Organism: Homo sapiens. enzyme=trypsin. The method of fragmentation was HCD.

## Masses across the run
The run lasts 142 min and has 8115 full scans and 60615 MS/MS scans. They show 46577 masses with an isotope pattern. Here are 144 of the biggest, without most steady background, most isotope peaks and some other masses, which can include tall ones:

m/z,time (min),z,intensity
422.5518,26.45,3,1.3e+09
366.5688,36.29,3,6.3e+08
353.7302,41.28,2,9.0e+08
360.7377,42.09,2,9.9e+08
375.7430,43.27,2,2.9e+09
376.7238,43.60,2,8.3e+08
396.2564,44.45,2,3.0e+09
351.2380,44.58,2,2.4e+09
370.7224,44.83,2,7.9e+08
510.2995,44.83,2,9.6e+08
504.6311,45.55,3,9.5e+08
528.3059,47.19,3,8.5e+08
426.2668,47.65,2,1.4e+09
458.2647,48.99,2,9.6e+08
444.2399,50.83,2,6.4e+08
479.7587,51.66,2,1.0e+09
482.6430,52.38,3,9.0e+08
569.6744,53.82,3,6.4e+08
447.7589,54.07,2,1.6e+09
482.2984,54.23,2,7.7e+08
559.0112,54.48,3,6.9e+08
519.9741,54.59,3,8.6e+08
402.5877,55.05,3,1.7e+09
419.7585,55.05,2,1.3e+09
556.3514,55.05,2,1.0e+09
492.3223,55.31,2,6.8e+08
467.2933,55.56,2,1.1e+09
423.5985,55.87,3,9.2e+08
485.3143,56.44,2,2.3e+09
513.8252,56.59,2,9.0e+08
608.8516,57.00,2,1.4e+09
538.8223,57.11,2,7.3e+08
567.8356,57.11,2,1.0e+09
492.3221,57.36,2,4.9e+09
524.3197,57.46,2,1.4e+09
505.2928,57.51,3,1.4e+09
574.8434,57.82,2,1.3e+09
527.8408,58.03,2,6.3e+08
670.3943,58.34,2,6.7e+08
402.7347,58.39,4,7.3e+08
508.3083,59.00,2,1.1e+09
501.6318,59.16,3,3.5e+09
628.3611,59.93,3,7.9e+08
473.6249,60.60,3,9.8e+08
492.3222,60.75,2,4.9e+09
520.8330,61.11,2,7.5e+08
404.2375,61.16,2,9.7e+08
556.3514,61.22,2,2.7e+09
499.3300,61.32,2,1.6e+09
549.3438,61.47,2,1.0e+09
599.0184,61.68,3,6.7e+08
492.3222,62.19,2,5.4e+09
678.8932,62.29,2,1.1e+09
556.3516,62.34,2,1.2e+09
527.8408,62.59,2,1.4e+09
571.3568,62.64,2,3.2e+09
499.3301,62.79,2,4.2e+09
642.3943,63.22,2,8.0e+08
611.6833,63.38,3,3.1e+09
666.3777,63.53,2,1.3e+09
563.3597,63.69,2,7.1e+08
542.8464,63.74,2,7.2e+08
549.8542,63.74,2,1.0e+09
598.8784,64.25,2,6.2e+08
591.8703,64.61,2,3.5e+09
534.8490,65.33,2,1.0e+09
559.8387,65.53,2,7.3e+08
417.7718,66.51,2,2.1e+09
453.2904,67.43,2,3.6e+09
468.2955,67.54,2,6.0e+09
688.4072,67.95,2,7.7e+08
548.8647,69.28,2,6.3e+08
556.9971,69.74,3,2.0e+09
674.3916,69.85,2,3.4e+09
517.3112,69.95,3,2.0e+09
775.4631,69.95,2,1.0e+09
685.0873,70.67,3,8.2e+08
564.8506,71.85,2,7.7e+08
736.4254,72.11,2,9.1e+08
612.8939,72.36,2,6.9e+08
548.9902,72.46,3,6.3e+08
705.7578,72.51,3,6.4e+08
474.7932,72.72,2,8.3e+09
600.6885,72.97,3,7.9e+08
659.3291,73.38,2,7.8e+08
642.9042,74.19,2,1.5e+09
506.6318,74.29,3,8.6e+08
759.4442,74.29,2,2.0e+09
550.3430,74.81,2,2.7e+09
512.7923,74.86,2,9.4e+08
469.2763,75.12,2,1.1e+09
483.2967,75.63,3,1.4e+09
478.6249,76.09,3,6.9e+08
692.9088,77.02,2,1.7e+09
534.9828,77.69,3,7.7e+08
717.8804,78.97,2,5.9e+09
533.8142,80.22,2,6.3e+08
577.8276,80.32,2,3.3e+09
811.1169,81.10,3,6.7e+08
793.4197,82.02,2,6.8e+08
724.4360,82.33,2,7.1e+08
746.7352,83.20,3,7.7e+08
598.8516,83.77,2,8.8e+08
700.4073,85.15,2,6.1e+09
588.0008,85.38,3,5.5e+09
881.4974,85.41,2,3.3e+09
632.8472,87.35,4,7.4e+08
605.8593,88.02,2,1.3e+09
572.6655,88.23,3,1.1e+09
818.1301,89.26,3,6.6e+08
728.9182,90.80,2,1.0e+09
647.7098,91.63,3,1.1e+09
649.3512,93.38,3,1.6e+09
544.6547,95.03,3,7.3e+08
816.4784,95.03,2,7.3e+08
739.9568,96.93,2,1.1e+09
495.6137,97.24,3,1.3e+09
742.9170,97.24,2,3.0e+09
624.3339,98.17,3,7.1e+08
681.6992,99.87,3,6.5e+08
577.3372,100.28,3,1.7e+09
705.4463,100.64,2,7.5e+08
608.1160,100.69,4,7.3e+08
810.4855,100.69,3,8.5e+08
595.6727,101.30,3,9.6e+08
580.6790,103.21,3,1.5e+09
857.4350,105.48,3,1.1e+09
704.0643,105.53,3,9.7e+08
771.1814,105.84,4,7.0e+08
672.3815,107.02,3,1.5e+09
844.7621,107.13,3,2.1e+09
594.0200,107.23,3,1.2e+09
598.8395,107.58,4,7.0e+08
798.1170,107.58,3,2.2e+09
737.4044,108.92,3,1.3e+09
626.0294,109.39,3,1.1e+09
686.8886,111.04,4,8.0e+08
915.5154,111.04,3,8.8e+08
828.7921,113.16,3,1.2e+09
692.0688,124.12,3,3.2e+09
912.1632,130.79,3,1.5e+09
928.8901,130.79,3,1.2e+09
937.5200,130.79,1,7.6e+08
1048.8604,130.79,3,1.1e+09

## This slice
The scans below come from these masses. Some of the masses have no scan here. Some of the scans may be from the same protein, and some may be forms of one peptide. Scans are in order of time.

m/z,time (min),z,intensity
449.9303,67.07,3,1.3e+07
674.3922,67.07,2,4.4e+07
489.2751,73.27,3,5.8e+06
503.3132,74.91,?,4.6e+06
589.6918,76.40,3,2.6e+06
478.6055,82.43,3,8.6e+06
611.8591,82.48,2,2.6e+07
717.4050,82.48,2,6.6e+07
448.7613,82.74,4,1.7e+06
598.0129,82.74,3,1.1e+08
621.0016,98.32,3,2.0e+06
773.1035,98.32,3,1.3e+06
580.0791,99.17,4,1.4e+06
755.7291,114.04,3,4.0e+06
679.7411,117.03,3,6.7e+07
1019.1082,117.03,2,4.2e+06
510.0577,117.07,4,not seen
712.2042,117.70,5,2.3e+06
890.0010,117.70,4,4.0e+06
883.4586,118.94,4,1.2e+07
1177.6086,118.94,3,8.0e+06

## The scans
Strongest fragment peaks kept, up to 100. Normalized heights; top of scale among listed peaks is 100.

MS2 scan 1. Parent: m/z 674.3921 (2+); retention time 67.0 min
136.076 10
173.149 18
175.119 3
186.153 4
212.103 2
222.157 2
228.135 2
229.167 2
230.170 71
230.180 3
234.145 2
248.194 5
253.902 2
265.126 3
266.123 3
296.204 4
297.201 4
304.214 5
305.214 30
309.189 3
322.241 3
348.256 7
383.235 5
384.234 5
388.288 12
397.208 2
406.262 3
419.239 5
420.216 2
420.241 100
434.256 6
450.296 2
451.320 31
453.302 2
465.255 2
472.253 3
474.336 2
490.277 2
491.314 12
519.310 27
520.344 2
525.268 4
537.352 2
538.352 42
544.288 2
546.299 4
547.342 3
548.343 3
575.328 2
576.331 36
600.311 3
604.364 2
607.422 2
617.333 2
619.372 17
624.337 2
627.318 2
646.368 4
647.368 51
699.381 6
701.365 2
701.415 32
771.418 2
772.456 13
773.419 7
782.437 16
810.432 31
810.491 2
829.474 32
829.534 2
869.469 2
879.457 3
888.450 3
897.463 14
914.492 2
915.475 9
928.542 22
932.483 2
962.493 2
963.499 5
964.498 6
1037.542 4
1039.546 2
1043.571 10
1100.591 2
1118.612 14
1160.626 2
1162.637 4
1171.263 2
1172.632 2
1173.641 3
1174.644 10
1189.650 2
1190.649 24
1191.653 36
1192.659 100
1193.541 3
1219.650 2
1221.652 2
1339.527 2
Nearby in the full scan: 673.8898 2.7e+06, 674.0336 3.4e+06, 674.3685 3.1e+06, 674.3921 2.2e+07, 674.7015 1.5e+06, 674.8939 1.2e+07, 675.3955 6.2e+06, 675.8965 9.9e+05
Top candidate: (tmtpro)-DVGAYSK(tmtpro) 99%
Source protein: Plectin (PLEC, Q15149)
Fragment annotation: {"imm(Y)": 136.08, "internal VGA": 228.14, "whole tag": 305.21, "b1": 420.24, "y1": 451.32, "a2": 491.31, "b2": 519.31, "y2-H2O": 520.34, "y2": 538.35, "b3": 576.33, "a4": 619.37, "b4": 647.37, "y3": 701.42, "y4": 772.46, "a5": 782.44, "b5": 810.43, "y5": 829.47, "a6": 869.47, "b6-H2O": 879.46, "b6": 897.46, "y6": 928.54}

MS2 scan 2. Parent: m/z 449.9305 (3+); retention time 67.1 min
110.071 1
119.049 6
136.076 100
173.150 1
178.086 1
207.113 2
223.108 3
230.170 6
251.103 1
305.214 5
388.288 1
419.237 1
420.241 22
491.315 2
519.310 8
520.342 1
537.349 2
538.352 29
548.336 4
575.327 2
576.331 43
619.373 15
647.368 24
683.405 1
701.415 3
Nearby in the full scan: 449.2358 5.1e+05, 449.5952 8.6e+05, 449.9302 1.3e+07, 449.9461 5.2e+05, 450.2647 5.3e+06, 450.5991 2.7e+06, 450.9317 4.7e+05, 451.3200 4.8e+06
Same neutral mass as scan 1, at another charge and at about the same time. The peaks in common include that scan's b1, b2, b3, b4, y2 and y3.
Top candidate: (tmtpro)-DVGAYSK(tmtpro) 99%
Source protein: Plectin (PLEC, Q15149)
Fragment annotation: {"imm(Y)": 136.08, "internal YS-CO": 223.11, "internal YS": 251.10, "whole tag": 305.21, "b1": 420.24, "a2": 491.32, "b2": 519.31, "y2-H2O": 520.34, "y2": 538.35, "a3": 548.34, "b3": 576.33, "a4": 619.37, "b4": 647.37, "y3-H2O": 683.41, "y3": 701.42}

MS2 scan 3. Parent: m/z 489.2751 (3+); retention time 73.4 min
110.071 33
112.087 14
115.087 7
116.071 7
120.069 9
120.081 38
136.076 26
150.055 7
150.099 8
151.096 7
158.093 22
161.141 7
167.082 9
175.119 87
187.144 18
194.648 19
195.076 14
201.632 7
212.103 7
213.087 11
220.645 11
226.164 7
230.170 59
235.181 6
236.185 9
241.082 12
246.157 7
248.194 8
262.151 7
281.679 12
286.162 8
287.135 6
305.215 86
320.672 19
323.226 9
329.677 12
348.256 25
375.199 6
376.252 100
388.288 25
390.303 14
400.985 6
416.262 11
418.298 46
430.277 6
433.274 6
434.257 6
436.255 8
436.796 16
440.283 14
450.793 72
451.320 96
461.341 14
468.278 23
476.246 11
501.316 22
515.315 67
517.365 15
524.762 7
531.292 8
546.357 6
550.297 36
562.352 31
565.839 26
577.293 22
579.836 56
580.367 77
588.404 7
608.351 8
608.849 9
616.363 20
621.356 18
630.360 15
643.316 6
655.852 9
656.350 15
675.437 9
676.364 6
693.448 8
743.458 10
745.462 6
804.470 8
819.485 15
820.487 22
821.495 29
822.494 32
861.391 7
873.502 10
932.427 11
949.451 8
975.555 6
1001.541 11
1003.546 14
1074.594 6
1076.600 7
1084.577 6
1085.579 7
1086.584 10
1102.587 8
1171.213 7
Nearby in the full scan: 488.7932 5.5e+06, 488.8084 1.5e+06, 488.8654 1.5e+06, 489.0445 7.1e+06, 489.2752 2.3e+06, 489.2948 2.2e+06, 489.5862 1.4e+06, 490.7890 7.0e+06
Top candidate: (tmtpro)-LVASMEEARR 90%
Source protein: Plectin (PLEC, Q15149)
Fragment annotation: {"imm(R-NH3)": 112.09, "y1-NH3": 158.09, "y1": 175.12, "y3(2+)": 201.63, "whole tag": 305.22, "a1": 390.30, "b1": 418.30, "b2": 517.37, "y9(2+)": 524.76, "b3": 588.40, "y5-NH3": 643.32, "b4": 675.44, "y7-NH3": 861.39, "y8-NH3": 932.43, "y8": 949.45}

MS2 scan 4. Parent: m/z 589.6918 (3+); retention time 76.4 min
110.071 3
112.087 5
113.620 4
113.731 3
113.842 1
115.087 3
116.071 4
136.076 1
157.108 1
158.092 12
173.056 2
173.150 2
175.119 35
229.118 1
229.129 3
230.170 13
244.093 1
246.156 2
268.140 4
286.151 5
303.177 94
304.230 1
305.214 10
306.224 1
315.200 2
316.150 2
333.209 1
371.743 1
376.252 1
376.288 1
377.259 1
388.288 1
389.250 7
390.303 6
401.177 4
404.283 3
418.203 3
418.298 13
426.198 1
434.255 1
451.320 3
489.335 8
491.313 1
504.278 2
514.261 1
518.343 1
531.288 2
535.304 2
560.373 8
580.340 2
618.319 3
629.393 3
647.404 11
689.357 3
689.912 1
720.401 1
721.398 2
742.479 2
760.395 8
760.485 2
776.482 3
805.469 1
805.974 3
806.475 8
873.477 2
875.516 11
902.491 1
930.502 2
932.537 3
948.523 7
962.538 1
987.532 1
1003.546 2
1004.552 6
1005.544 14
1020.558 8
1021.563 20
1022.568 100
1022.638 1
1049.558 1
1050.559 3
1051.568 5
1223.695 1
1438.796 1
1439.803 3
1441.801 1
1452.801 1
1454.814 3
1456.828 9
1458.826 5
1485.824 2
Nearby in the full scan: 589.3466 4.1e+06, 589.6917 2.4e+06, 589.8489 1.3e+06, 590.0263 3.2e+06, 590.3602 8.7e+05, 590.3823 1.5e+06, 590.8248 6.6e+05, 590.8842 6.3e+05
Top candidate: (tmtpro)-QK(tmtpro)GLVEDTLR 90%
Source protein: Plectin (PLEC, Q15149)
Fragment annotation: {"imm(R-NH3)": 112.09, "y1-H2O": 157.11, "y1-NH3": 158.09, "y1": 175.12, "whole tag": 305.21, "y3": 389.25, "y4": 504.28, "b4(2+)": 518.34, "b7(2+)": 689.91, "y8": 902.49}
Looks chimeric with: (tmtpro)-LAASLDGAR [z=2] - y2 246.16, y3 303.18, y4 418.20, b2 489.34, y5 531.29, b3 560.37, y6 618.32, b4 647.40, y7 689.36, y8 760.40, b5 760.49, b6 875.52, b7 932.54

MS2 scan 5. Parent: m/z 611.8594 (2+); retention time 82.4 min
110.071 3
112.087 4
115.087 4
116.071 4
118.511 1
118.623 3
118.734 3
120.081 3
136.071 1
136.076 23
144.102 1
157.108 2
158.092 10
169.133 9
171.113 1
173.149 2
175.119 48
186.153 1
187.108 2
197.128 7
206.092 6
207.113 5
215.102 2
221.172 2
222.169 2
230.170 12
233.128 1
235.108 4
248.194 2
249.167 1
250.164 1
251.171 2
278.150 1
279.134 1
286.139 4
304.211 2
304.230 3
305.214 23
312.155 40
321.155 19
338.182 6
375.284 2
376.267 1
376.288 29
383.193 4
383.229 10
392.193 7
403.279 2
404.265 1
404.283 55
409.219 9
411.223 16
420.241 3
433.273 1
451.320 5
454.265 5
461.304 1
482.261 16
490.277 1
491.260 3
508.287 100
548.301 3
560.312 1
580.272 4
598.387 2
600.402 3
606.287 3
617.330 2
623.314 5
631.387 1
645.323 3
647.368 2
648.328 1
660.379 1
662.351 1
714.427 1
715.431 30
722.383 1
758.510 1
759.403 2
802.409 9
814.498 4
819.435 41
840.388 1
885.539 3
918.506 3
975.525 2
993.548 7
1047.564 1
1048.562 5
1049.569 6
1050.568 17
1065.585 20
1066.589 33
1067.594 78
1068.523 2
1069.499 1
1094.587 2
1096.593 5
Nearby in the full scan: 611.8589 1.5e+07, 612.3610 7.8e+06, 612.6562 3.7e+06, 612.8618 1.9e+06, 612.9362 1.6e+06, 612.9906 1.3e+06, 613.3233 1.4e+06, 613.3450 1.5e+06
Top candidate: (tmtpro)-VPVDVAYR 99%
Source protein: Plectin (PLEC, Q15149) (or a close relative)
Fragment annotation: {"imm(R-NH3)": 112.09, "imm(Y)": 136.08, "y1-H2O": 157.11, "y1-NH3": 158.09, "internal PV-CO": 169.13, "internal VA": 171.11, "y1": 175.12, "internal VD-CO": 187.11, "internal PV": 197.13, "internal AY-CO": 207.11, "internal VD": 215.10, "internal AY": 235.11, "internal DVA": 286.14, "whole tag": 305.21, "internal PVD": 312.16, "y2-NH3": 321.16, "y2": 338.18, "a1": 376.29, "y3-NH3": 392.19, "b1": 404.28, "y3": 409.22, "internal PVDV": 411.22, "internal PVDVA": 482.26, "y4-H2O": 490.28, "y4-NH3": 491.26, "y4": 508.29, "b3": 600.40, "y5-NH3": 606.29, "y5": 623.31, "internal PVDVAY": 645.32, "b4": 715.43, "y6": 722.38, "y7-NH3": 802.41, "b5": 814.50, "y7": 819.44, "b6": 885.54}

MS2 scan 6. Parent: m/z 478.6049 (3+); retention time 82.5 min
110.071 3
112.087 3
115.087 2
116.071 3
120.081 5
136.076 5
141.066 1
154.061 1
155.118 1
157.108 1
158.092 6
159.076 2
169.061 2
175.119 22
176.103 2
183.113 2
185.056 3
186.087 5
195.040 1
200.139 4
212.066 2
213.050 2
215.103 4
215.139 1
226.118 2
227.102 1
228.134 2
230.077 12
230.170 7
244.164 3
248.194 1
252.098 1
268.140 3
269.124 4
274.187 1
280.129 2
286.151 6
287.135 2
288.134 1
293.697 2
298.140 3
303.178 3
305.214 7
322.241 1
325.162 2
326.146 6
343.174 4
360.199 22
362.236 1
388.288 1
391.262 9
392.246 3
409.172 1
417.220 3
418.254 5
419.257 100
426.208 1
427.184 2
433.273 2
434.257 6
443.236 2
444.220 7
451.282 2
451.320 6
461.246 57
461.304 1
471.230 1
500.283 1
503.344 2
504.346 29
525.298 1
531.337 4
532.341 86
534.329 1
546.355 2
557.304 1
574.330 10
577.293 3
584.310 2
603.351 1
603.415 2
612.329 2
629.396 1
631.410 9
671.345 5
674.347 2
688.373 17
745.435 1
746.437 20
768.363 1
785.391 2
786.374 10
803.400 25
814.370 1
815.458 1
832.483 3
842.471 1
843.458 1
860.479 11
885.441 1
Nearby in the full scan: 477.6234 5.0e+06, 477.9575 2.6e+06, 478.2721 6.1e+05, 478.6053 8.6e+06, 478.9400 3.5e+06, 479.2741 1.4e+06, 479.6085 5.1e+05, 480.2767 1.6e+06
Top candidate: (tmtpro)-NLVDNITGQR 99%
Source protein: Plectin (PLEC, Q15149)
Fragment annotation: {"imm(R-NH3)": 112.09, "internal TG-H2O": 141.07, "y1-H2O": 157.11, "y1-NH3": 158.09, "internal TG": 159.08, "y1": 175.12, "internal GQ": 186.09, "internal NI-CO": 200.14, "internal VD": 215.10, "internal IT": 215.14, "internal NI": 228.13, "internal DN": 230.08, "internal TGQ-H2O": 269.12, "y2-NH3": 286.15, "internal TGQ": 287.14, "y2": 303.18, "whole tag": 305.21, "y3-NH3": 343.17, "y3": 360.20, "a1": 391.26, "b1": 419.26, "y4-H2O": 443.24, "y4-NH3": 444.22, "y4": 461.25, "a2": 504.35, "b2": 532.34, "y5-NH3": 557.30, "y5": 574.33, "a3": 603.42, "b3": 631.41, "y6-NH3": 671.35, "y6": 688.37, "b4": 746.44, "y7-H2O": 785.39, "y7-NH3": 786.37, "y7": 803.40, "a5": 832.48, "b5-H2O": 842.47, "b5-NH3": 843.46, "b5": 860.48, "y8-NH3": 885.44}

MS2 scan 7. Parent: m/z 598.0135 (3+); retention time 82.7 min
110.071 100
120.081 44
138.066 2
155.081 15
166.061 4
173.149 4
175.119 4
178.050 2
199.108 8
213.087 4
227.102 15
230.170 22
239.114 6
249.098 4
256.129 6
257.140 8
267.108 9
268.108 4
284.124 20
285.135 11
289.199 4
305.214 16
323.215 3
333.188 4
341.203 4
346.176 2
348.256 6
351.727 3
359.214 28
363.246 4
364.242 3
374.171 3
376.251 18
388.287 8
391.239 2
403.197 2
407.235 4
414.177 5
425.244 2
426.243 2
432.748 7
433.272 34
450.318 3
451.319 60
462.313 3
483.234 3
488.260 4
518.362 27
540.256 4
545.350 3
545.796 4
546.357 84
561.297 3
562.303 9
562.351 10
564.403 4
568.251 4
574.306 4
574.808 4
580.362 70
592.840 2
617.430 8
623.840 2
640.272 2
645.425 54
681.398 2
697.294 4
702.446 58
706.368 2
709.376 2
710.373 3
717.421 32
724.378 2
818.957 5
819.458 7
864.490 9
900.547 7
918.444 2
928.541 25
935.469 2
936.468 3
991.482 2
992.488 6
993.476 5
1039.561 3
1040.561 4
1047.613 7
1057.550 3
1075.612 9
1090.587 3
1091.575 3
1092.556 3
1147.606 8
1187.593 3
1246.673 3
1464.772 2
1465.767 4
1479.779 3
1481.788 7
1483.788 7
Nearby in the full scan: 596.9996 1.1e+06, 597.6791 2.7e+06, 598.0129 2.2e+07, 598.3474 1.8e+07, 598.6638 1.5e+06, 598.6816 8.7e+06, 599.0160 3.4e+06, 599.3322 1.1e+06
Top candidate: (tmtpro)-AGLVGPEFHEK(tmtpro) 99%
Source protein: Plectin (PLEC, Q15149)
Fragment annotation: {"imm(H)": 110.07, "imm(F)": 120.08, "internal GP": 155.08, "internal PE-CO": 199.11, "internal PE": 227.10, "internal HE-CO": 239.11, "internal HE-H2O": 249.10, "internal FH-CO": 257.14, "internal HE": 267.11, "internal GPE": 284.12, "internal FH": 285.14, "whole tag": 305.21, "a1": 348.26, "y3(2+)": 359.21, "internal PEF": 374.17, "b1": 376.25, "internal EFH": 414.18, "y4(2+)": 432.75, "b2": 433.27, "y1": 451.32, "y5-H2O(2+)": 488.26, "a3": 518.36, "y6(2+)": 545.80, "b3": 546.36, "y2-H2O": 562.35, "y7(2+)": 574.31, "y7(2+)+i": 574.81, "y2": 580.36, "a4": 617.43, "y8(2+)": 623.84, "internal PEFHE": 640.27, "b4": 645.43, "b5": 702.45, "y3": 717.42, "y4": 864.49, "a7": 900.55, "b7": 928.54, "a8": 1047.61, "b8": 1075.61, "y6": 1090.59, "y7": 1147.61, "y8": 1246.67}

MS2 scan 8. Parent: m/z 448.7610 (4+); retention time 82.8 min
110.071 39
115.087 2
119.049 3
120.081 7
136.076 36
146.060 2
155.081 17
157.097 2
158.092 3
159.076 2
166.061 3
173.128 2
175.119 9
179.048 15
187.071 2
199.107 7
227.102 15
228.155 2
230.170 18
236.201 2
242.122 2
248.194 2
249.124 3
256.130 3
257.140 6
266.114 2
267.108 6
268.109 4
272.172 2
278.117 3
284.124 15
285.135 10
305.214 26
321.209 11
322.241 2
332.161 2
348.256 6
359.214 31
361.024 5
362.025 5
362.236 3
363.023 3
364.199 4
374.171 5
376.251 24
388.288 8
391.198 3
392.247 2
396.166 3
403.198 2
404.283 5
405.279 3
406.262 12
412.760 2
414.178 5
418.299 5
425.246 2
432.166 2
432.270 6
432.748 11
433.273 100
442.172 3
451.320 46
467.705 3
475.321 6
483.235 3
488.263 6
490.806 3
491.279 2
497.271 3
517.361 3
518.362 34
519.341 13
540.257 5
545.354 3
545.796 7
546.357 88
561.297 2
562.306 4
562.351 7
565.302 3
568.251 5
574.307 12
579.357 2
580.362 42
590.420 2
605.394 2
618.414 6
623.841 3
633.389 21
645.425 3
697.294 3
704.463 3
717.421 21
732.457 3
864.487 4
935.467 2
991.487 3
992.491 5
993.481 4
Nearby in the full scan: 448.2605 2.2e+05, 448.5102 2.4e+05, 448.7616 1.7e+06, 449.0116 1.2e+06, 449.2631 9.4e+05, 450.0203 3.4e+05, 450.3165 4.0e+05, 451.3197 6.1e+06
The same neutral mass as scan 7, at another charge and at about the same time. Recurring here: that scan's y2, y3, y3(2+), y4, y4(2+), y6(2+), y7(2+) and y8(2+).
Top candidate: (tmtpro)-AGLVGPEFHEK(tmtpro) 99%
Source protein: Plectin (PLEC, Q15149)
Fragment annotation: {"imm(H)": 110.07, "imm(F)": 120.08, "internal GP": 155.08, "internal VG": 157.10, "internal PE-CO": 199.11, "internal PE": 227.10, "internal FH-CO": 257.14, "internal GPE-H2O": 266.11, "internal HE": 267.11, "internal GPE": 284.12, "internal FH": 285.14, "whole tag": 305.21, "a1": 348.26, "y3(2+)": 359.21, "y6(3+)": 364.20, "internal PEF": 374.17, "b1": 376.25, "internal EFH-H2O": 396.17, "a2": 405.28, "internal EFH": 414.18, "y4(2+)": 432.75, "b2": 433.27, "y1": 451.32, "y5-H2O(2+)": 488.26, "y5(2+)": 497.27, "a3": 518.36, "y6(2+)": 545.80, "b3": 546.36, "y2-H2O": 562.35, "y7-H2O(2+)": 565.30, "y7(2+)": 574.31, "y2": 580.36, "y8(2+)": 623.84, "b4": 645.43, "y3": 717.42, "y4": 864.49}

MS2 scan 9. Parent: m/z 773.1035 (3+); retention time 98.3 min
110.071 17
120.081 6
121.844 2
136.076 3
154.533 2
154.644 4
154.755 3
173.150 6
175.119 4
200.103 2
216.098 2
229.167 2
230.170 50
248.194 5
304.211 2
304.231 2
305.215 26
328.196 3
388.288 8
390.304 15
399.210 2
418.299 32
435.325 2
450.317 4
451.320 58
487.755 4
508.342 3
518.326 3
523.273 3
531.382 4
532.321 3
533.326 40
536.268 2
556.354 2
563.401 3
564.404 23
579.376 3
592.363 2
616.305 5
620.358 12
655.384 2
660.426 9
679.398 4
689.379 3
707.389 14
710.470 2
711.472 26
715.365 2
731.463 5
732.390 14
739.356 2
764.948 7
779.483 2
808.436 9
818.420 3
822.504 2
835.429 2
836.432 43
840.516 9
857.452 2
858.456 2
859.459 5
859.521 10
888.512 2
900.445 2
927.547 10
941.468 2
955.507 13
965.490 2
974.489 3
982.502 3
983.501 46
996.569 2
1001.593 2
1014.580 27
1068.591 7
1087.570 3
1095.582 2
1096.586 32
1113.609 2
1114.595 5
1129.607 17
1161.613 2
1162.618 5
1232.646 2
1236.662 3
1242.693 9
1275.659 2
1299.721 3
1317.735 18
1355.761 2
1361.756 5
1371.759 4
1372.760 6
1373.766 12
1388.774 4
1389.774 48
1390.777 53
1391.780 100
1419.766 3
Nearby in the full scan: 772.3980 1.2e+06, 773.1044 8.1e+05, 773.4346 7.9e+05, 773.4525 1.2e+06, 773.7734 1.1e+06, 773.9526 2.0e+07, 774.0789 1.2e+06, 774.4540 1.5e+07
Top candidate: (tmtpro)-LLEAQIATGGVIDPVHSHR 90%
Source protein: Plectin (PLEC, Q15149) (or a close relative)
Fragment annotation: {"imm(H)": 110.07, "y1": 175.12, "whole tag": 305.22, "a1": 390.30, "y3": 399.21, "b1": 418.30, "b2": 531.38, "y4": 536.27, "b3": 660.43, "y6-NH3": 715.37, "b4": 731.46, "y6": 732.39, "b5": 859.52}
Looks chimeric with: (tmtpro)-LDSSEFLK(tmtpro) [z=2] - y1 451.32, b2 533.33, y2 564.40, b3 620.36, b4 707.39, y3 711.47, b5 836.43, y4 840.52, y5 927.55, b6 983.50, y6 1014.58, b7 1096.59, y7 1129.61

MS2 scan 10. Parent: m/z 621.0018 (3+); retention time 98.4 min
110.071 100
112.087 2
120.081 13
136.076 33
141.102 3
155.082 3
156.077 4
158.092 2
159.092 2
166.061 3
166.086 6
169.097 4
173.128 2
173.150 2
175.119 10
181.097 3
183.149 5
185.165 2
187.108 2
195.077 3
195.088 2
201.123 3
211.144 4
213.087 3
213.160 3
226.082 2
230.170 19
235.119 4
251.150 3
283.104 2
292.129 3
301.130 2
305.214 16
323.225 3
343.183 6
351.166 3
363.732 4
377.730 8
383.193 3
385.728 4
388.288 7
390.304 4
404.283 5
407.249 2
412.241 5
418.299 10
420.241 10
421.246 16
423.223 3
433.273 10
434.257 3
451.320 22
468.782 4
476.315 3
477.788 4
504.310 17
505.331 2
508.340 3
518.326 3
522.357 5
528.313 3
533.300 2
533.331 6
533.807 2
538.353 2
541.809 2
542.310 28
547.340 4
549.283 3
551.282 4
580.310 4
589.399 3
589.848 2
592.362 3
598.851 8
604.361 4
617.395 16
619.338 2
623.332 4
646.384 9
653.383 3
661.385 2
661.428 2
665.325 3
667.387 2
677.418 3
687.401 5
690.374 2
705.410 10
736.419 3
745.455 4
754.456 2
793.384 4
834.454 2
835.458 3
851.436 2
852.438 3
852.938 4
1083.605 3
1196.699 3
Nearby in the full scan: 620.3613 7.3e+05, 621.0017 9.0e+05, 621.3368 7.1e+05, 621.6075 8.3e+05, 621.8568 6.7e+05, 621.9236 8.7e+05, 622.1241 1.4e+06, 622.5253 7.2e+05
Top candidate: (tmtpro)-QALHSLELHYQAF 99%
Source protein: Plectin (PLEC, Q15149)
Fragment annotation: {"imm(H)": 110.07, "imm(F)": 120.08, "imm(Y)": 136.08, "y1": 166.09, "internal SL-CO": 173.13, "internal SL": 201.12, "internal LH": 251.15, "internal YQ": 292.13, "internal HY": 301.13, "whole tag": 305.21, "b4(2+)": 377.73, "b5-H2O(2+)": 412.24, "b5(2+)": 421.25, "b1": 433.27, "b6-H2O(2+)": 468.78, "a2": 476.32, "b6(2+)": 477.79, "b2": 504.31, "b7-H2O(2+)": 533.30, "b7(2+)": 542.31, "a3": 589.40, "b8-H2O(2+)": 589.85, "b8(2+)": 598.85, "b3": 617.40, "b9(2+)": 667.39, "b4": 754.46, "b7": 1083.61, "b8": 1196.70}

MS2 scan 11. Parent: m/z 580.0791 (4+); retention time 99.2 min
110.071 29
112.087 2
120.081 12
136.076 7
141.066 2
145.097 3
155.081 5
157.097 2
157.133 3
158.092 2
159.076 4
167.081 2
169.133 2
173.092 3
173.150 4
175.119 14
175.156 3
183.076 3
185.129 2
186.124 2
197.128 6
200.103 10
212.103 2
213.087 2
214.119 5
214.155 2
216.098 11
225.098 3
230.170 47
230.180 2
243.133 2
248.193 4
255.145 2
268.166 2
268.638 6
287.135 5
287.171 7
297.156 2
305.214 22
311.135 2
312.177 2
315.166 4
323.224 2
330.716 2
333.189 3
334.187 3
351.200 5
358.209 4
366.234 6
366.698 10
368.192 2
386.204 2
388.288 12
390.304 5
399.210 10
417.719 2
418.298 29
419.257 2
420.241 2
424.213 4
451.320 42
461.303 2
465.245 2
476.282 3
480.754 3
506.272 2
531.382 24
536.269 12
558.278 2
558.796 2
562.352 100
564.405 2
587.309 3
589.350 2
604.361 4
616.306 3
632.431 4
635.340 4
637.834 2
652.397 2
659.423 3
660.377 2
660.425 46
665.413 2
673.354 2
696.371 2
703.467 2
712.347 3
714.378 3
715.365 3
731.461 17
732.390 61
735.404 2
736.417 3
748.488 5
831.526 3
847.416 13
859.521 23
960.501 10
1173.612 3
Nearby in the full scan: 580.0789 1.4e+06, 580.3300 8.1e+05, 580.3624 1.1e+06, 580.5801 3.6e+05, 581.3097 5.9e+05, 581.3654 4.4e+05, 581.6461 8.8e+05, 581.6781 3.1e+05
The same neutral mass as scan 9, at another charge. Shared peaks include that scan's b2, b3, b4, b5, y1, y3, y4 and y6.
Top candidate: (tmtpro)-LLEAQIATGGVIDPVHSHR 99%
Source protein: Plectin (PLEC, Q15149) (or a close relative)
Fragment annotation: {"imm(H)": 110.07, "imm(R-NH3)": 112.09, "internal TG-H2O": 141.07, "internal AT-CO": 145.10, "internal AT-H2O": 155.08, "internal GV": 157.10, "internal IA-CO": 157.13, "y1-NH3": 158.09, "internal TG": 159.08, "internal PV-CO": 169.13, "internal AT": 173.09, "y1": 175.12, "internal IA": 185.13, "internal PV": 197.13, "internal AQ": 200.10, "internal DP": 213.09, "internal GGV": 214.12, "internal TGG": 216.10, "internal HS": 225.10, "internal LE": 243.13, "y4(2+)": 268.64, "internal ATGG": 287.14, "whole tag": 305.21, "y2": 312.18, "internal TGGV": 315.17, "internal PVH": 334.19, "y6(2+)": 366.70, "a1": 390.30, "y3": 399.21, "b1": 418.30, "y7(2+)": 424.21, "y8(2+)": 480.75, "b2": 531.38, "y4": 536.27, "internal PVHSH": 558.28, "y10(2+)": 558.80, "y11(2+)": 587.31, "a3": 632.43, "y5": 635.34, "y12(2+)": 637.83, "b3": 660.43, "y13(2+)": 673.35, "a4": 703.47, "y6-H2O": 714.38, "y6-NH3": 715.37, "b4": 731.46, "y6": 732.39, "a5": 831.53, "y7": 847.42, "b5": 859.52, "y8": 960.50, "y11": 1173.61}

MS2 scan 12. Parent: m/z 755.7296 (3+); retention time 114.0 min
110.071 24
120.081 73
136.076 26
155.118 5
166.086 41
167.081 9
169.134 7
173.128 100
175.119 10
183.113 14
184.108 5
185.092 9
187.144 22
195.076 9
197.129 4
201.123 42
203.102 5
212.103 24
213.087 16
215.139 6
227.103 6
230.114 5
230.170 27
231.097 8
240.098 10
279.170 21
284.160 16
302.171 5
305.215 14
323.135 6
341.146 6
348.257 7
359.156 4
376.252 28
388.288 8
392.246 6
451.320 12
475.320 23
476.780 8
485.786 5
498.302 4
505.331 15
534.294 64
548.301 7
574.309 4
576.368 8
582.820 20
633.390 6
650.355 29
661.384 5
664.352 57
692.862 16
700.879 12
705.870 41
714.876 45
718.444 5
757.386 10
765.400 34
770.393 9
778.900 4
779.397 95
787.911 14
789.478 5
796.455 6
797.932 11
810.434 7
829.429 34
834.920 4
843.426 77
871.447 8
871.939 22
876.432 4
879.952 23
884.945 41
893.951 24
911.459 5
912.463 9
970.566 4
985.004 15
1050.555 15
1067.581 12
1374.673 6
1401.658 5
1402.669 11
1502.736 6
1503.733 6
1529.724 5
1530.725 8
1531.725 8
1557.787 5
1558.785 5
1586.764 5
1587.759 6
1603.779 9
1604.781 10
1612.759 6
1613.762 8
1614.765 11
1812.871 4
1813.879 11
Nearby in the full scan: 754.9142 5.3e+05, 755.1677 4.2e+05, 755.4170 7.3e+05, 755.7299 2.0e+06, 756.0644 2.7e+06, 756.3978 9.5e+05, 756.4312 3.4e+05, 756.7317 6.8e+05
Top candidate: (tmtpro)-AVTGYRDPYTEQTISLF 99%
Source protein: Plectin (PLEC, Q15149)
Fragment annotation: {"imm(F)": 120.08, "imm(Y)": 136.08, "y1": 166.09, "internal VT-CO": 173.13, "internal VT-H2O": 183.11, "internal DP-CO": 185.09, "internal TI-CO": 187.14, "internal TI-H2O": 197.13, "internal VT": 201.12, "internal TE-CO": 203.10, "internal QT-H2O": 212.10, "internal DP": 213.09, "internal TI": 215.14, "internal QT": 230.11, "internal TE": 231.10, "y2": 279.17, "internal TIS-H2O": 284.16, "internal TIS": 302.17, "whole tag": 305.22, "internal TEQ-H2O": 341.15, "a1": 348.26, "internal TEQ": 359.16, "b1": 376.25, "b2": 475.32, "b6(2+)": 476.78, "b7(2+)": 534.29, "b8-NH3(2+)": 574.31, "b3": 576.37, "b8(2+)": 582.82, "b4": 633.39, "b9(2+)": 664.35, "b10-H2O(2+)": 705.87, "b10(2+)": 714.88, "b11-H2O(2+)": 770.39, "b11(2+)": 779.40, "b5": 796.46, "b12-NH3(2+)": 834.92, "b12(2+)": 843.43, "b13-H2O(2+)": 884.95, "b13(2+)": 893.95, "b15-H2O(2+)": 985.00, "b16(2+)": 1050.56, "b7": 1067.58, "b11": 1557.79, "b11+i": 1558.79}

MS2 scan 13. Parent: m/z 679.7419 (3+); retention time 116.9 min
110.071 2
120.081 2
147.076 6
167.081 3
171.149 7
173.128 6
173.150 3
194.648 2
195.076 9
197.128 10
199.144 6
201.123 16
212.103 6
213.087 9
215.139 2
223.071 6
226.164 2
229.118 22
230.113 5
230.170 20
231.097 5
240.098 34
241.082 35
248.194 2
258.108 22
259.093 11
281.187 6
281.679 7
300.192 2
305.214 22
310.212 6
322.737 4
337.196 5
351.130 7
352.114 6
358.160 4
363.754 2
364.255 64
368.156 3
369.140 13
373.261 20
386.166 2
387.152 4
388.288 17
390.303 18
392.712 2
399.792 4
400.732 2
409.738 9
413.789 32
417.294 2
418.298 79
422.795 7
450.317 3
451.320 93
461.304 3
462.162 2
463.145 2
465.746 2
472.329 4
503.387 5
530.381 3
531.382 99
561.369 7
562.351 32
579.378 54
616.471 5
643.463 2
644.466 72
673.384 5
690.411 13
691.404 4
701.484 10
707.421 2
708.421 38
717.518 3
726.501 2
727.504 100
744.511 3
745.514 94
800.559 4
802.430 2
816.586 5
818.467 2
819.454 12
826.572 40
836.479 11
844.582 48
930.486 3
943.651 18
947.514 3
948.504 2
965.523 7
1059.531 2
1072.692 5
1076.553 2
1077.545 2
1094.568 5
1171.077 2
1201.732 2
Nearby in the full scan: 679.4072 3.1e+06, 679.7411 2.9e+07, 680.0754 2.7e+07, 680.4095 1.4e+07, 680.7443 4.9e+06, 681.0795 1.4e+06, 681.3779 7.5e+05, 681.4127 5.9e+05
Top candidate: (tmtpro)-IIITVVEEQEQK(tmtpro) 99%
Source protein: Plectin (PLEC, Q15149)
Fragment annotation: {"internal VV-CO": 171.15, "internal TV-CO": 173.13, "internal IT-H2O": 197.13, "internal VV": 199.14, "internal TV": 201.12, "internal IT": 215.14, "y1(2+)": 226.16, "internal VE": 229.12, "internal EQ-CO": 230.11, "internal EE-CO": 231.10, "internal EQ-H2O": 240.10, "internal EE-H2O": 241.08, "internal EQ": 258.11, "internal EE": 259.09, "y2-NH3(2+)": 281.68, "internal TVV": 300.19, "whole tag": 305.21, "internal VEE": 358.16, "internal QEQ-H2O": 368.16, "internal EEQ-H2O": 369.14, "internal QEQ": 386.17, "internal EEQ": 387.15, "a1": 390.30, "y4-H2O(2+)": 409.74, "b1": 418.30, "y1": 451.32, "a2": 503.39, "b2": 531.38, "y2-H2O": 561.37, "y2-NH3": 562.35, "y2": 579.38, "a3": 616.47, "b3": 644.47, "y3-H2O": 690.41, "y3": 708.42, "a4": 717.52, "b4-H2O": 727.50, "b4": 745.51, "a5": 816.59, "y4-H2O": 818.47, "y4-NH3": 819.45, "b5-H2O": 826.57, "y4": 836.48, "b5": 844.58, "b6": 943.65, "y5-H2O": 947.51, "y5-NH3": 948.50, "y5": 965.52, "b7": 1072.69, "y6-H2O": 1076.55, "y6-NH3": 1077.55, "y6": 1094.57, "b8": 1201.73}

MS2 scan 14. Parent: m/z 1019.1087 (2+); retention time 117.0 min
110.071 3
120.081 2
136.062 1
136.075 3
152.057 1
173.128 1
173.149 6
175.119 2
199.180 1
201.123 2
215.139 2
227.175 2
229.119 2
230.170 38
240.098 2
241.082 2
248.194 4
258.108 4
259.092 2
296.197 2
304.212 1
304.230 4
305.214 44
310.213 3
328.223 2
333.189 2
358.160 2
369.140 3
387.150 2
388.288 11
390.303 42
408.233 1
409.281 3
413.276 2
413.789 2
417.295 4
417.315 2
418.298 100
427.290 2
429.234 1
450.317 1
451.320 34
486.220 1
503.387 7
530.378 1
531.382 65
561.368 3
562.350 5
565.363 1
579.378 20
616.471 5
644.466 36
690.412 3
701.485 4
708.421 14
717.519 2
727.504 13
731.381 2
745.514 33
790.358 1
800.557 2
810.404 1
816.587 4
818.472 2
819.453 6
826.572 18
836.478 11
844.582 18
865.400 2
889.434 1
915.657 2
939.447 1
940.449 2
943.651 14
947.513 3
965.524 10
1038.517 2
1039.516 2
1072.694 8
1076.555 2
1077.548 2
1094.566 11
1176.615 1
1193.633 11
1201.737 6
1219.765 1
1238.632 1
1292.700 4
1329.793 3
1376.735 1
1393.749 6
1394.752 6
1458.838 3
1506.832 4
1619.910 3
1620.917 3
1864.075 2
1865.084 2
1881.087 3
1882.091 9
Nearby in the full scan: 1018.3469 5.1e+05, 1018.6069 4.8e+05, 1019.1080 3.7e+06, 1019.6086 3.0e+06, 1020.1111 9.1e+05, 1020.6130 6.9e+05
The same neutral mass as scan 13, at another charge and at about the same time. The peaks in common include scan 13's b7, b8, y1, y2, y3, y4, y5 and y6.
Top candidate: (tmtpro)-IIITVVEEQEQK(tmtpro) 99%
Source protein: Plectin (PLEC, Q15149)
Fragment annotation: {"internal TV-CO": 173.13, "internal II-CO": 199.18, "internal TV": 201.12, "internal IT": 215.14, "internal II": 227.18, "internal VE": 229.12, "internal EQ-H2O": 240.10, "internal EE-H2O": 241.08, "internal EQ": 258.11, "internal EE": 259.09, "whole tag": 305.21, "internal IIT-H2O": 310.21, "internal IIT": 328.22, "internal VEE": 358.16, "internal EEQ-H2O": 369.14, "internal EEQ": 387.15, "a1": 390.30, "internal ITVV": 413.28, "b1": 418.30, "internal IITV": 427.29, "internal TVVE": 429.23, "y1": 451.32, "internal VEEQ": 486.22, "a2": 503.39, "b2": 531.38, "y2-H2O": 561.37, "y2-NH3": 562.35, "y2": 579.38, "a3": 616.47, "b3": 644.47, "y3-H2O": 690.41, "y3": 708.42, "a4": 717.52, "b4-H2O": 727.50, "b4": 745.51, "a5": 816.59, "y4-H2O": 818.47, "y4-NH3": 819.45, "b5-H2O": 826.57, "y4": 836.48, "b5": 844.58, "a6": 915.66, "b6": 943.65, "y5-H2O": 947.51, "y5": 965.52, "b7": 1072.69, "y6-H2O": 1076.56, "y6": 1094.57, "y7-NH3": 1176.62, "y7": 1193.63, "b8": 1201.74, "y8": 1292.70, "b9": 1329.79, "y9": 1393.75, "y9+i": 1394.75, "b10": 1458.84, "y10": 1506.83, "y11": 1619.91, "y11+i": 1620.92}

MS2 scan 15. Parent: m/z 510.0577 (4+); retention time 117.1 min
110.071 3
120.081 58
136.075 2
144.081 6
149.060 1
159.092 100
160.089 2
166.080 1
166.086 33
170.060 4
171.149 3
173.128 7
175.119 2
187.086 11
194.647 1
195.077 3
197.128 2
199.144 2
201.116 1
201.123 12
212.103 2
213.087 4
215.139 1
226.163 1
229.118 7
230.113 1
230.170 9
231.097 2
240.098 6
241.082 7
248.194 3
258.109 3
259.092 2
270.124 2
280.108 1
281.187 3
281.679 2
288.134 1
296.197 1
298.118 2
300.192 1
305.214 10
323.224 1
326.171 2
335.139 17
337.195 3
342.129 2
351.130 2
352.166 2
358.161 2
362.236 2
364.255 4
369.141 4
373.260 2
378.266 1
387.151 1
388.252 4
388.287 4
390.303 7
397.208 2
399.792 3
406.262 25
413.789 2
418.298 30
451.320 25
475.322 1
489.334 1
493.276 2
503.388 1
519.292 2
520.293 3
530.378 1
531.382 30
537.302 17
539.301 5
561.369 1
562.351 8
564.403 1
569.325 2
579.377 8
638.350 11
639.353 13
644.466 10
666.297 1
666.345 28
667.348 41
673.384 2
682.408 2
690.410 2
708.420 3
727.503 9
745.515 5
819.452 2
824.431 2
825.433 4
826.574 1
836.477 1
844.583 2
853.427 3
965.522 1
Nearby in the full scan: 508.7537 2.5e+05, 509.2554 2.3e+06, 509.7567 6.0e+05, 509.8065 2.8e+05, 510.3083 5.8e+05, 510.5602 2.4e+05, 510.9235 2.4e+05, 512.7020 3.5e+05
Same neutral mass as scan 14, in a different charge state and at about the same time. Recurring here: that scan's b3, b4, b5, y1, y2, y3, y4 and y5.
Top candidate: (tmtpro)-IIITVVEEQEQK(tmtpro) 99%
Source protein: Plectin (PLEC, Q15149)
Fragment annotation: {"y1(2+)": 226.16, "y2-NH3(2+)": 281.68, "internal TVV": 300.19, "whole tag": 305.21, "internal VEE": 358.16, "internal EEQ-H2O": 369.14, "internal EEQ": 387.15, "a1": 390.30, "b1": 418.30, "y1": 451.32, "a2": 503.39, "b2": 531.38, "y2-H2O": 561.37, "y2-NH3": 562.35, "y2": 579.38, "b3": 644.47, "y3-H2O": 690.41, "y3": 708.42, "b4-H2O": 727.50, "b4": 745.52, "y4-NH3": 819.45, "b5-H2O": 826.57, "y4": 836.48, "b5": 844.58, "y5": 965.52}

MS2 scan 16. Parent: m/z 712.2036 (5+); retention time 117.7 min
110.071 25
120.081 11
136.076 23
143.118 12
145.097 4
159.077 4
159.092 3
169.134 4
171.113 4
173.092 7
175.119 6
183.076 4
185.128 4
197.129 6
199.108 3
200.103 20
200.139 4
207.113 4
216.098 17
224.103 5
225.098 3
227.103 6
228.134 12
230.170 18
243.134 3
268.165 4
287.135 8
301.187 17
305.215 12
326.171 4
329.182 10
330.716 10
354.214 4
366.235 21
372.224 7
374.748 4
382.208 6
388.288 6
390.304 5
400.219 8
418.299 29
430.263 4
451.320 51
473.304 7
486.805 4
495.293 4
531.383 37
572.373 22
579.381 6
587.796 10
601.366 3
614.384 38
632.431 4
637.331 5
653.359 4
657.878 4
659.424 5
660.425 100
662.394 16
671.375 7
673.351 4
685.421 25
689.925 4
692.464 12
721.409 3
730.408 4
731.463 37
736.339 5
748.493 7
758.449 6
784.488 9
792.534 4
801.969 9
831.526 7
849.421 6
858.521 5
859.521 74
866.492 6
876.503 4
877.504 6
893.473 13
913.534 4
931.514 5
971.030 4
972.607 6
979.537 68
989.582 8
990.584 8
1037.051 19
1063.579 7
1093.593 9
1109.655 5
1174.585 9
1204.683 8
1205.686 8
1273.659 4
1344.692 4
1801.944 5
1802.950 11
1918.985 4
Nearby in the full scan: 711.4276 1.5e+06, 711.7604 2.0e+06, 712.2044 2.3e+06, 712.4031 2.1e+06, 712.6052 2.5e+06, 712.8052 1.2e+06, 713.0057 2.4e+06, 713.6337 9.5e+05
Top candidate: (tmtpro)-LLEAQIATGGIIDPEESHRLPVEVAYK(tmtpro) 99%
Source protein: Plectin (PLEC, Q15149)
Fragment annotation: {"imm(H)": 110.07, "imm(Y)": 136.08, "internal GI-CO": 143.12, "internal AT-CO": 145.10, "internal TG": 159.08, "internal PV-CO": 169.13, "internal GI": 171.11, "internal AT": 173.09, "internal IA": 185.13, "internal PV": 197.13, "internal PE-CO": 199.11, "internal AQ": 200.10, "internal TGG": 216.10, "internal SH": 225.10, "internal PE": 227.10, "internal GGI": 228.13, "internal LE": 243.13, "internal ATGG": 287.14, "whole tag": 305.22, "internal IDP": 326.17, "internal TGGI": 329.18, "a1": 390.30, "b1": 418.30, "y1": 451.32, "b2": 531.38, "y2": 614.38, "a3": 632.43, "y14(3+)": 653.36, "b3": 660.43, "y3": 685.42, "y9(2+)": 689.93, "b4": 731.46, "internal PEESHR": 736.34, "y10(2+)": 758.45, "y4": 784.49, "y11(2+)": 801.97, "a5": 831.53, "b5": 859.52, "y12(2+)": 866.49, "y5": 913.53, "y14-NH3(2+)": 971.03, "b6": 972.61, "y14(2+)": 979.54, "y15(2+)": 1037.05, "y16(2+)": 1093.59, "y7": 1109.66}

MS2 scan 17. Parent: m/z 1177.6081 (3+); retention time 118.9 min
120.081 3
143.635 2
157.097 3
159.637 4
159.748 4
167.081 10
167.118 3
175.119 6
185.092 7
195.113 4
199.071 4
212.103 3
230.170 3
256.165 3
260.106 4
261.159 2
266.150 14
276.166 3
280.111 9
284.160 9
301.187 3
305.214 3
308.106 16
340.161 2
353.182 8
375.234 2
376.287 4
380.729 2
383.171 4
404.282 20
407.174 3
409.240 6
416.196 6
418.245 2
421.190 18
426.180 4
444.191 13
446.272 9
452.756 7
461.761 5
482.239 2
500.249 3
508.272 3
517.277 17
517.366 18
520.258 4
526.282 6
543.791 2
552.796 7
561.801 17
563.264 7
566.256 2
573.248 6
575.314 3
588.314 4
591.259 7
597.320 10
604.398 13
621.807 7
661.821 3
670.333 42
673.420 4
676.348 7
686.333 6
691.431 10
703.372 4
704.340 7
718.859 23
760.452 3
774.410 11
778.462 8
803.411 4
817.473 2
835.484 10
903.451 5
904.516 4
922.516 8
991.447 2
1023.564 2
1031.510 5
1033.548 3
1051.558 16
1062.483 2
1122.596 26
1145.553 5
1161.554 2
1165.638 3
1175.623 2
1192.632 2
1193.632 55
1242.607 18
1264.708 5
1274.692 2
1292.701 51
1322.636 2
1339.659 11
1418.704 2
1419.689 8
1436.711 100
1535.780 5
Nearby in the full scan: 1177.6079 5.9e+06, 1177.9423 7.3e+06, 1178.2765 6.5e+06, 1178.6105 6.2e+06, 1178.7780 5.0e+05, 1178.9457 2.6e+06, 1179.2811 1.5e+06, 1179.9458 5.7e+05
Top candidate: (tmtpro)-VLSSSGSEAAVPSVC(cam)FLVPPPNQEAQEAVTR 99%
Source protein: Plectin (PLEC, Q15149)
Fragment annotation: {"imm(F)": 120.08, "internal PS-CO": 157.10, "internal PS-H2O": 167.08, "internal PP-CO": 167.12, "y1": 175.12, "internal PS": 185.09, "internal PP": 195.11, "internal PN": 212.10, "internal VC(cam)": 260.11, "internal FL": 261.16, "internal VPS-H2O": 266.15, "y2": 276.17, "internal C(cam)F-CO": 280.11, "internal VPS": 284.16, "whole tag": 305.21, "internal C(cam)F": 308.11, "internal PNQ": 340.16, "y3": 375.23, "a1": 376.29, "b1": 404.28, "internal VC(cam)F": 407.17, "internal C(cam)FL": 421.19, "internal PSVC(cam)": 444.19, "y4": 446.27, "b2": 517.37, "internal VC(cam)FL": 520.26, "internal PPNQE": 566.26, "y5": 575.31, "internal PSVC(cam)F": 591.26, "b3": 604.40, "y11(2+)": 621.81, "y12-NH3(2+)": 661.82, "y12(2+)": 670.33, "b4-H2O": 673.42, "b4": 691.43, "y6": 703.37, "internal PSVC(cam)FL": 704.34, "y13(2+)": 718.86, "b5-H2O": 760.45, "y7": 774.41, "b5": 778.46, "b6-H2O": 817.47, "b6": 835.48, "y8": 903.45, "b7": 922.52, "a8": 1023.56, "y9": 1031.51, "b8-H2O": 1033.55, "b8": 1051.56, "b9": 1122.60, "y10": 1145.55, "a10": 1165.64, "b10-H2O": 1175.62, "b10": 1193.63, "y11": 1242.61, "a11": 1264.71, "b11-H2O": 1274.69, "b11": 1292.70, "y12-NH3": 1322.64, "y12": 1339.66, "y13-H2O": 1418.70, "y13-NH3": 1419.69, "y13": 1436.71, "y14": 1535.78}

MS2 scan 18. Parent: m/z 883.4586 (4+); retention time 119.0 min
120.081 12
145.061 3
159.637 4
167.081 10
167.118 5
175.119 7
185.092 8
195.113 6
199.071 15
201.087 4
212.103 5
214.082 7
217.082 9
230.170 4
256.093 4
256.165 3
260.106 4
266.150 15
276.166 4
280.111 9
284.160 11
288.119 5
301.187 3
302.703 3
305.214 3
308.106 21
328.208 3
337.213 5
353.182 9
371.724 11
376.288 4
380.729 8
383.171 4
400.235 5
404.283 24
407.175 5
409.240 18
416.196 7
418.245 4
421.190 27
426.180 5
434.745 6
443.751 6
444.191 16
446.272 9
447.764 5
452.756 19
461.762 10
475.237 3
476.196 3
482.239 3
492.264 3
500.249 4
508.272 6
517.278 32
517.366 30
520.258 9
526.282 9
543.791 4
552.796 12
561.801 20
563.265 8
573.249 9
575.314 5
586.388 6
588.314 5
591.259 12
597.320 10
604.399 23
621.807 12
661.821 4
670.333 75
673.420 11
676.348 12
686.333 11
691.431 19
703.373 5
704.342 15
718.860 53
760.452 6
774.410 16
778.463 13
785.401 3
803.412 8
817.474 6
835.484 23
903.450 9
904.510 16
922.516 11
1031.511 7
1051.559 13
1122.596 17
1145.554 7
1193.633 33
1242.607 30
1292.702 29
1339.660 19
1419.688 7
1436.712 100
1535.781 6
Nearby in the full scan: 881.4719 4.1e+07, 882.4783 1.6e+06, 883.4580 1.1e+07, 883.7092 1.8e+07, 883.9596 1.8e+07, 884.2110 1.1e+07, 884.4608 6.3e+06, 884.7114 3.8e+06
Same neutral mass as scan 17, at another charge and at about the same time. Recurring here: scan 17's y10, y11, y11(2+), y12, y12(2+), y13, y13(2+) and y14.
Top candidate: (tmtpro)-VLSSSGSEAAVPSVC(cam)FLVPPPNQEAQEAVTR 99%
Source protein: Plectin (PLEC, Q15149)
Fragment annotation: {"imm(F)": 120.08, "internal SG": 145.06, "internal PS-H2O": 167.08, "internal PP-CO": 167.12, "y1": 175.12, "internal PS": 185.09, "internal PP": 195.11, "internal SE-H2O": 199.07, "internal EA": 201.09, "internal PN": 212.10, "internal SE": 217.08, "internal VC(cam)": 260.11, "internal VPS-H2O": 266.15, "y2": 276.17, "internal C(cam)F-CO": 280.11, "internal VPS": 284.16, "internal SEA": 288.12, "whole tag": 305.21, "internal C(cam)F": 308.11, "a1": 376.29, "b1": 404.28, "internal VC(cam)F": 407.18, "internal C(cam)FL": 421.19, "internal PSVC(cam)": 444.19, "y4": 446.27, "b2": 517.37, "internal VC(cam)FL": 520.26, "y5": 575.31, "b3-H2O": 586.39, "internal PSVC(cam)F": 591.26, "b3": 604.40, "y11(2+)": 621.81, "y12-NH3(2+)": 661.82, "y12(2+)": 670.33, "b4-H2O": 673.42, "b4": 691.43, "y6": 703.37, "internal PSVC(cam)FL": 704.34, "y13(2+)": 718.86, "b5-H2O": 760.45, "y7": 774.41, "b5": 778.46, "b6-H2O": 817.47, "b6": 835.48, "y8": 903.45, "b7-H2O": 904.51, "b7": 922.52, "y9": 1031.51, "b8": 1051.56, "b9": 1122.60, "y10": 1145.55, "b10": 1193.63, "y11": 1242.61, "b11": 1292.70, "y12": 1339.66, "y13-NH3": 1419.69, "y13": 1436.71, "y14": 1535.78}

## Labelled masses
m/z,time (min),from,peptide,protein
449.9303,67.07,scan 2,(tmtpro)-DVGAYSK(tmtpro),PLEC
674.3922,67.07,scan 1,(tmtpro)-DVGAYSK(tmtpro),PLEC
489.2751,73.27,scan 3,(tmtpro)-LVASMEEARR,PLEC
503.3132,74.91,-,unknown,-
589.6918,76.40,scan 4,(tmtpro)-QK(tmtpro)GLVEDTLR,PLEC
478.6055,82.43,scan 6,(tmtpro)-NLVDNITGQR,PLEC
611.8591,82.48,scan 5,(tmtpro)-VPVDVAYR,PLEC (or a close relative)
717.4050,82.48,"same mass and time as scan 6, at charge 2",(tmtpro)-NLVDNITGQR,PLEC
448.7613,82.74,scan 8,(tmtpro)-AGLVGPEFHEK(tmtpro),PLEC
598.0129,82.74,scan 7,(tmtpro)-AGLVGPEFHEK(tmtpro),PLEC
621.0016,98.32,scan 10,(tmtpro)-QALHSLELHYQAF,PLEC
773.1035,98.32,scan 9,(tmtpro)-LLEAQIATGGVIDPVHSHR,PLEC (or a close relative)
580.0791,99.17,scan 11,(tmtpro)-LLEAQIATGGVIDPVHSHR,PLEC (or a close relative)
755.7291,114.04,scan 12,(tmtpro)-AVTGYRDPYTEQTISLF,PLEC
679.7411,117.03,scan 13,(tmtpro)-IIITVVEEQEQK(tmtpro),PLEC
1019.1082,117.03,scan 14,(tmtpro)-IIITVVEEQEQK(tmtpro),PLEC
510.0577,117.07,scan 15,(tmtpro)-IIITVVEEQEQK(tmtpro),PLEC
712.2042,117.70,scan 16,(tmtpro)-LLEAQIATGGIIDPEESHRLPVEVAYK(tmtpro),PLEC
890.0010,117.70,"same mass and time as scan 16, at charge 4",(tmtpro)-LLEAQIATGGIIDPEESHRLPVEVAYK(tmtpro),PLEC
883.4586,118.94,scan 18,(tmtpro)-VLSSSGSEAAVPSVC(cam)FLVPPPNQEAQEAVTR,PLEC
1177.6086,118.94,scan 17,(tmtpro)-VLSSSGSEAAVPSVC(cam)FLVPPPNQEAQEAVTR,PLEC

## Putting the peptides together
- Scans 1, 2, 3, 4, 5, 6, 7, 8, 9, 10, 11, 12, 13, 14, 15, 16, 17 and 18: 12 peptides of Plectin (PLEC, Q15149). These scans cover residues 978-1008, 1061-1073, 2046-2055, 2685-2694, 2942-2968, 3095-3106, 3221-3231, 3904-3920, 4179-4205, 4438-4447 and 4564-4570 of its 4684 residues. 2 of the peptides could also come from a close relative.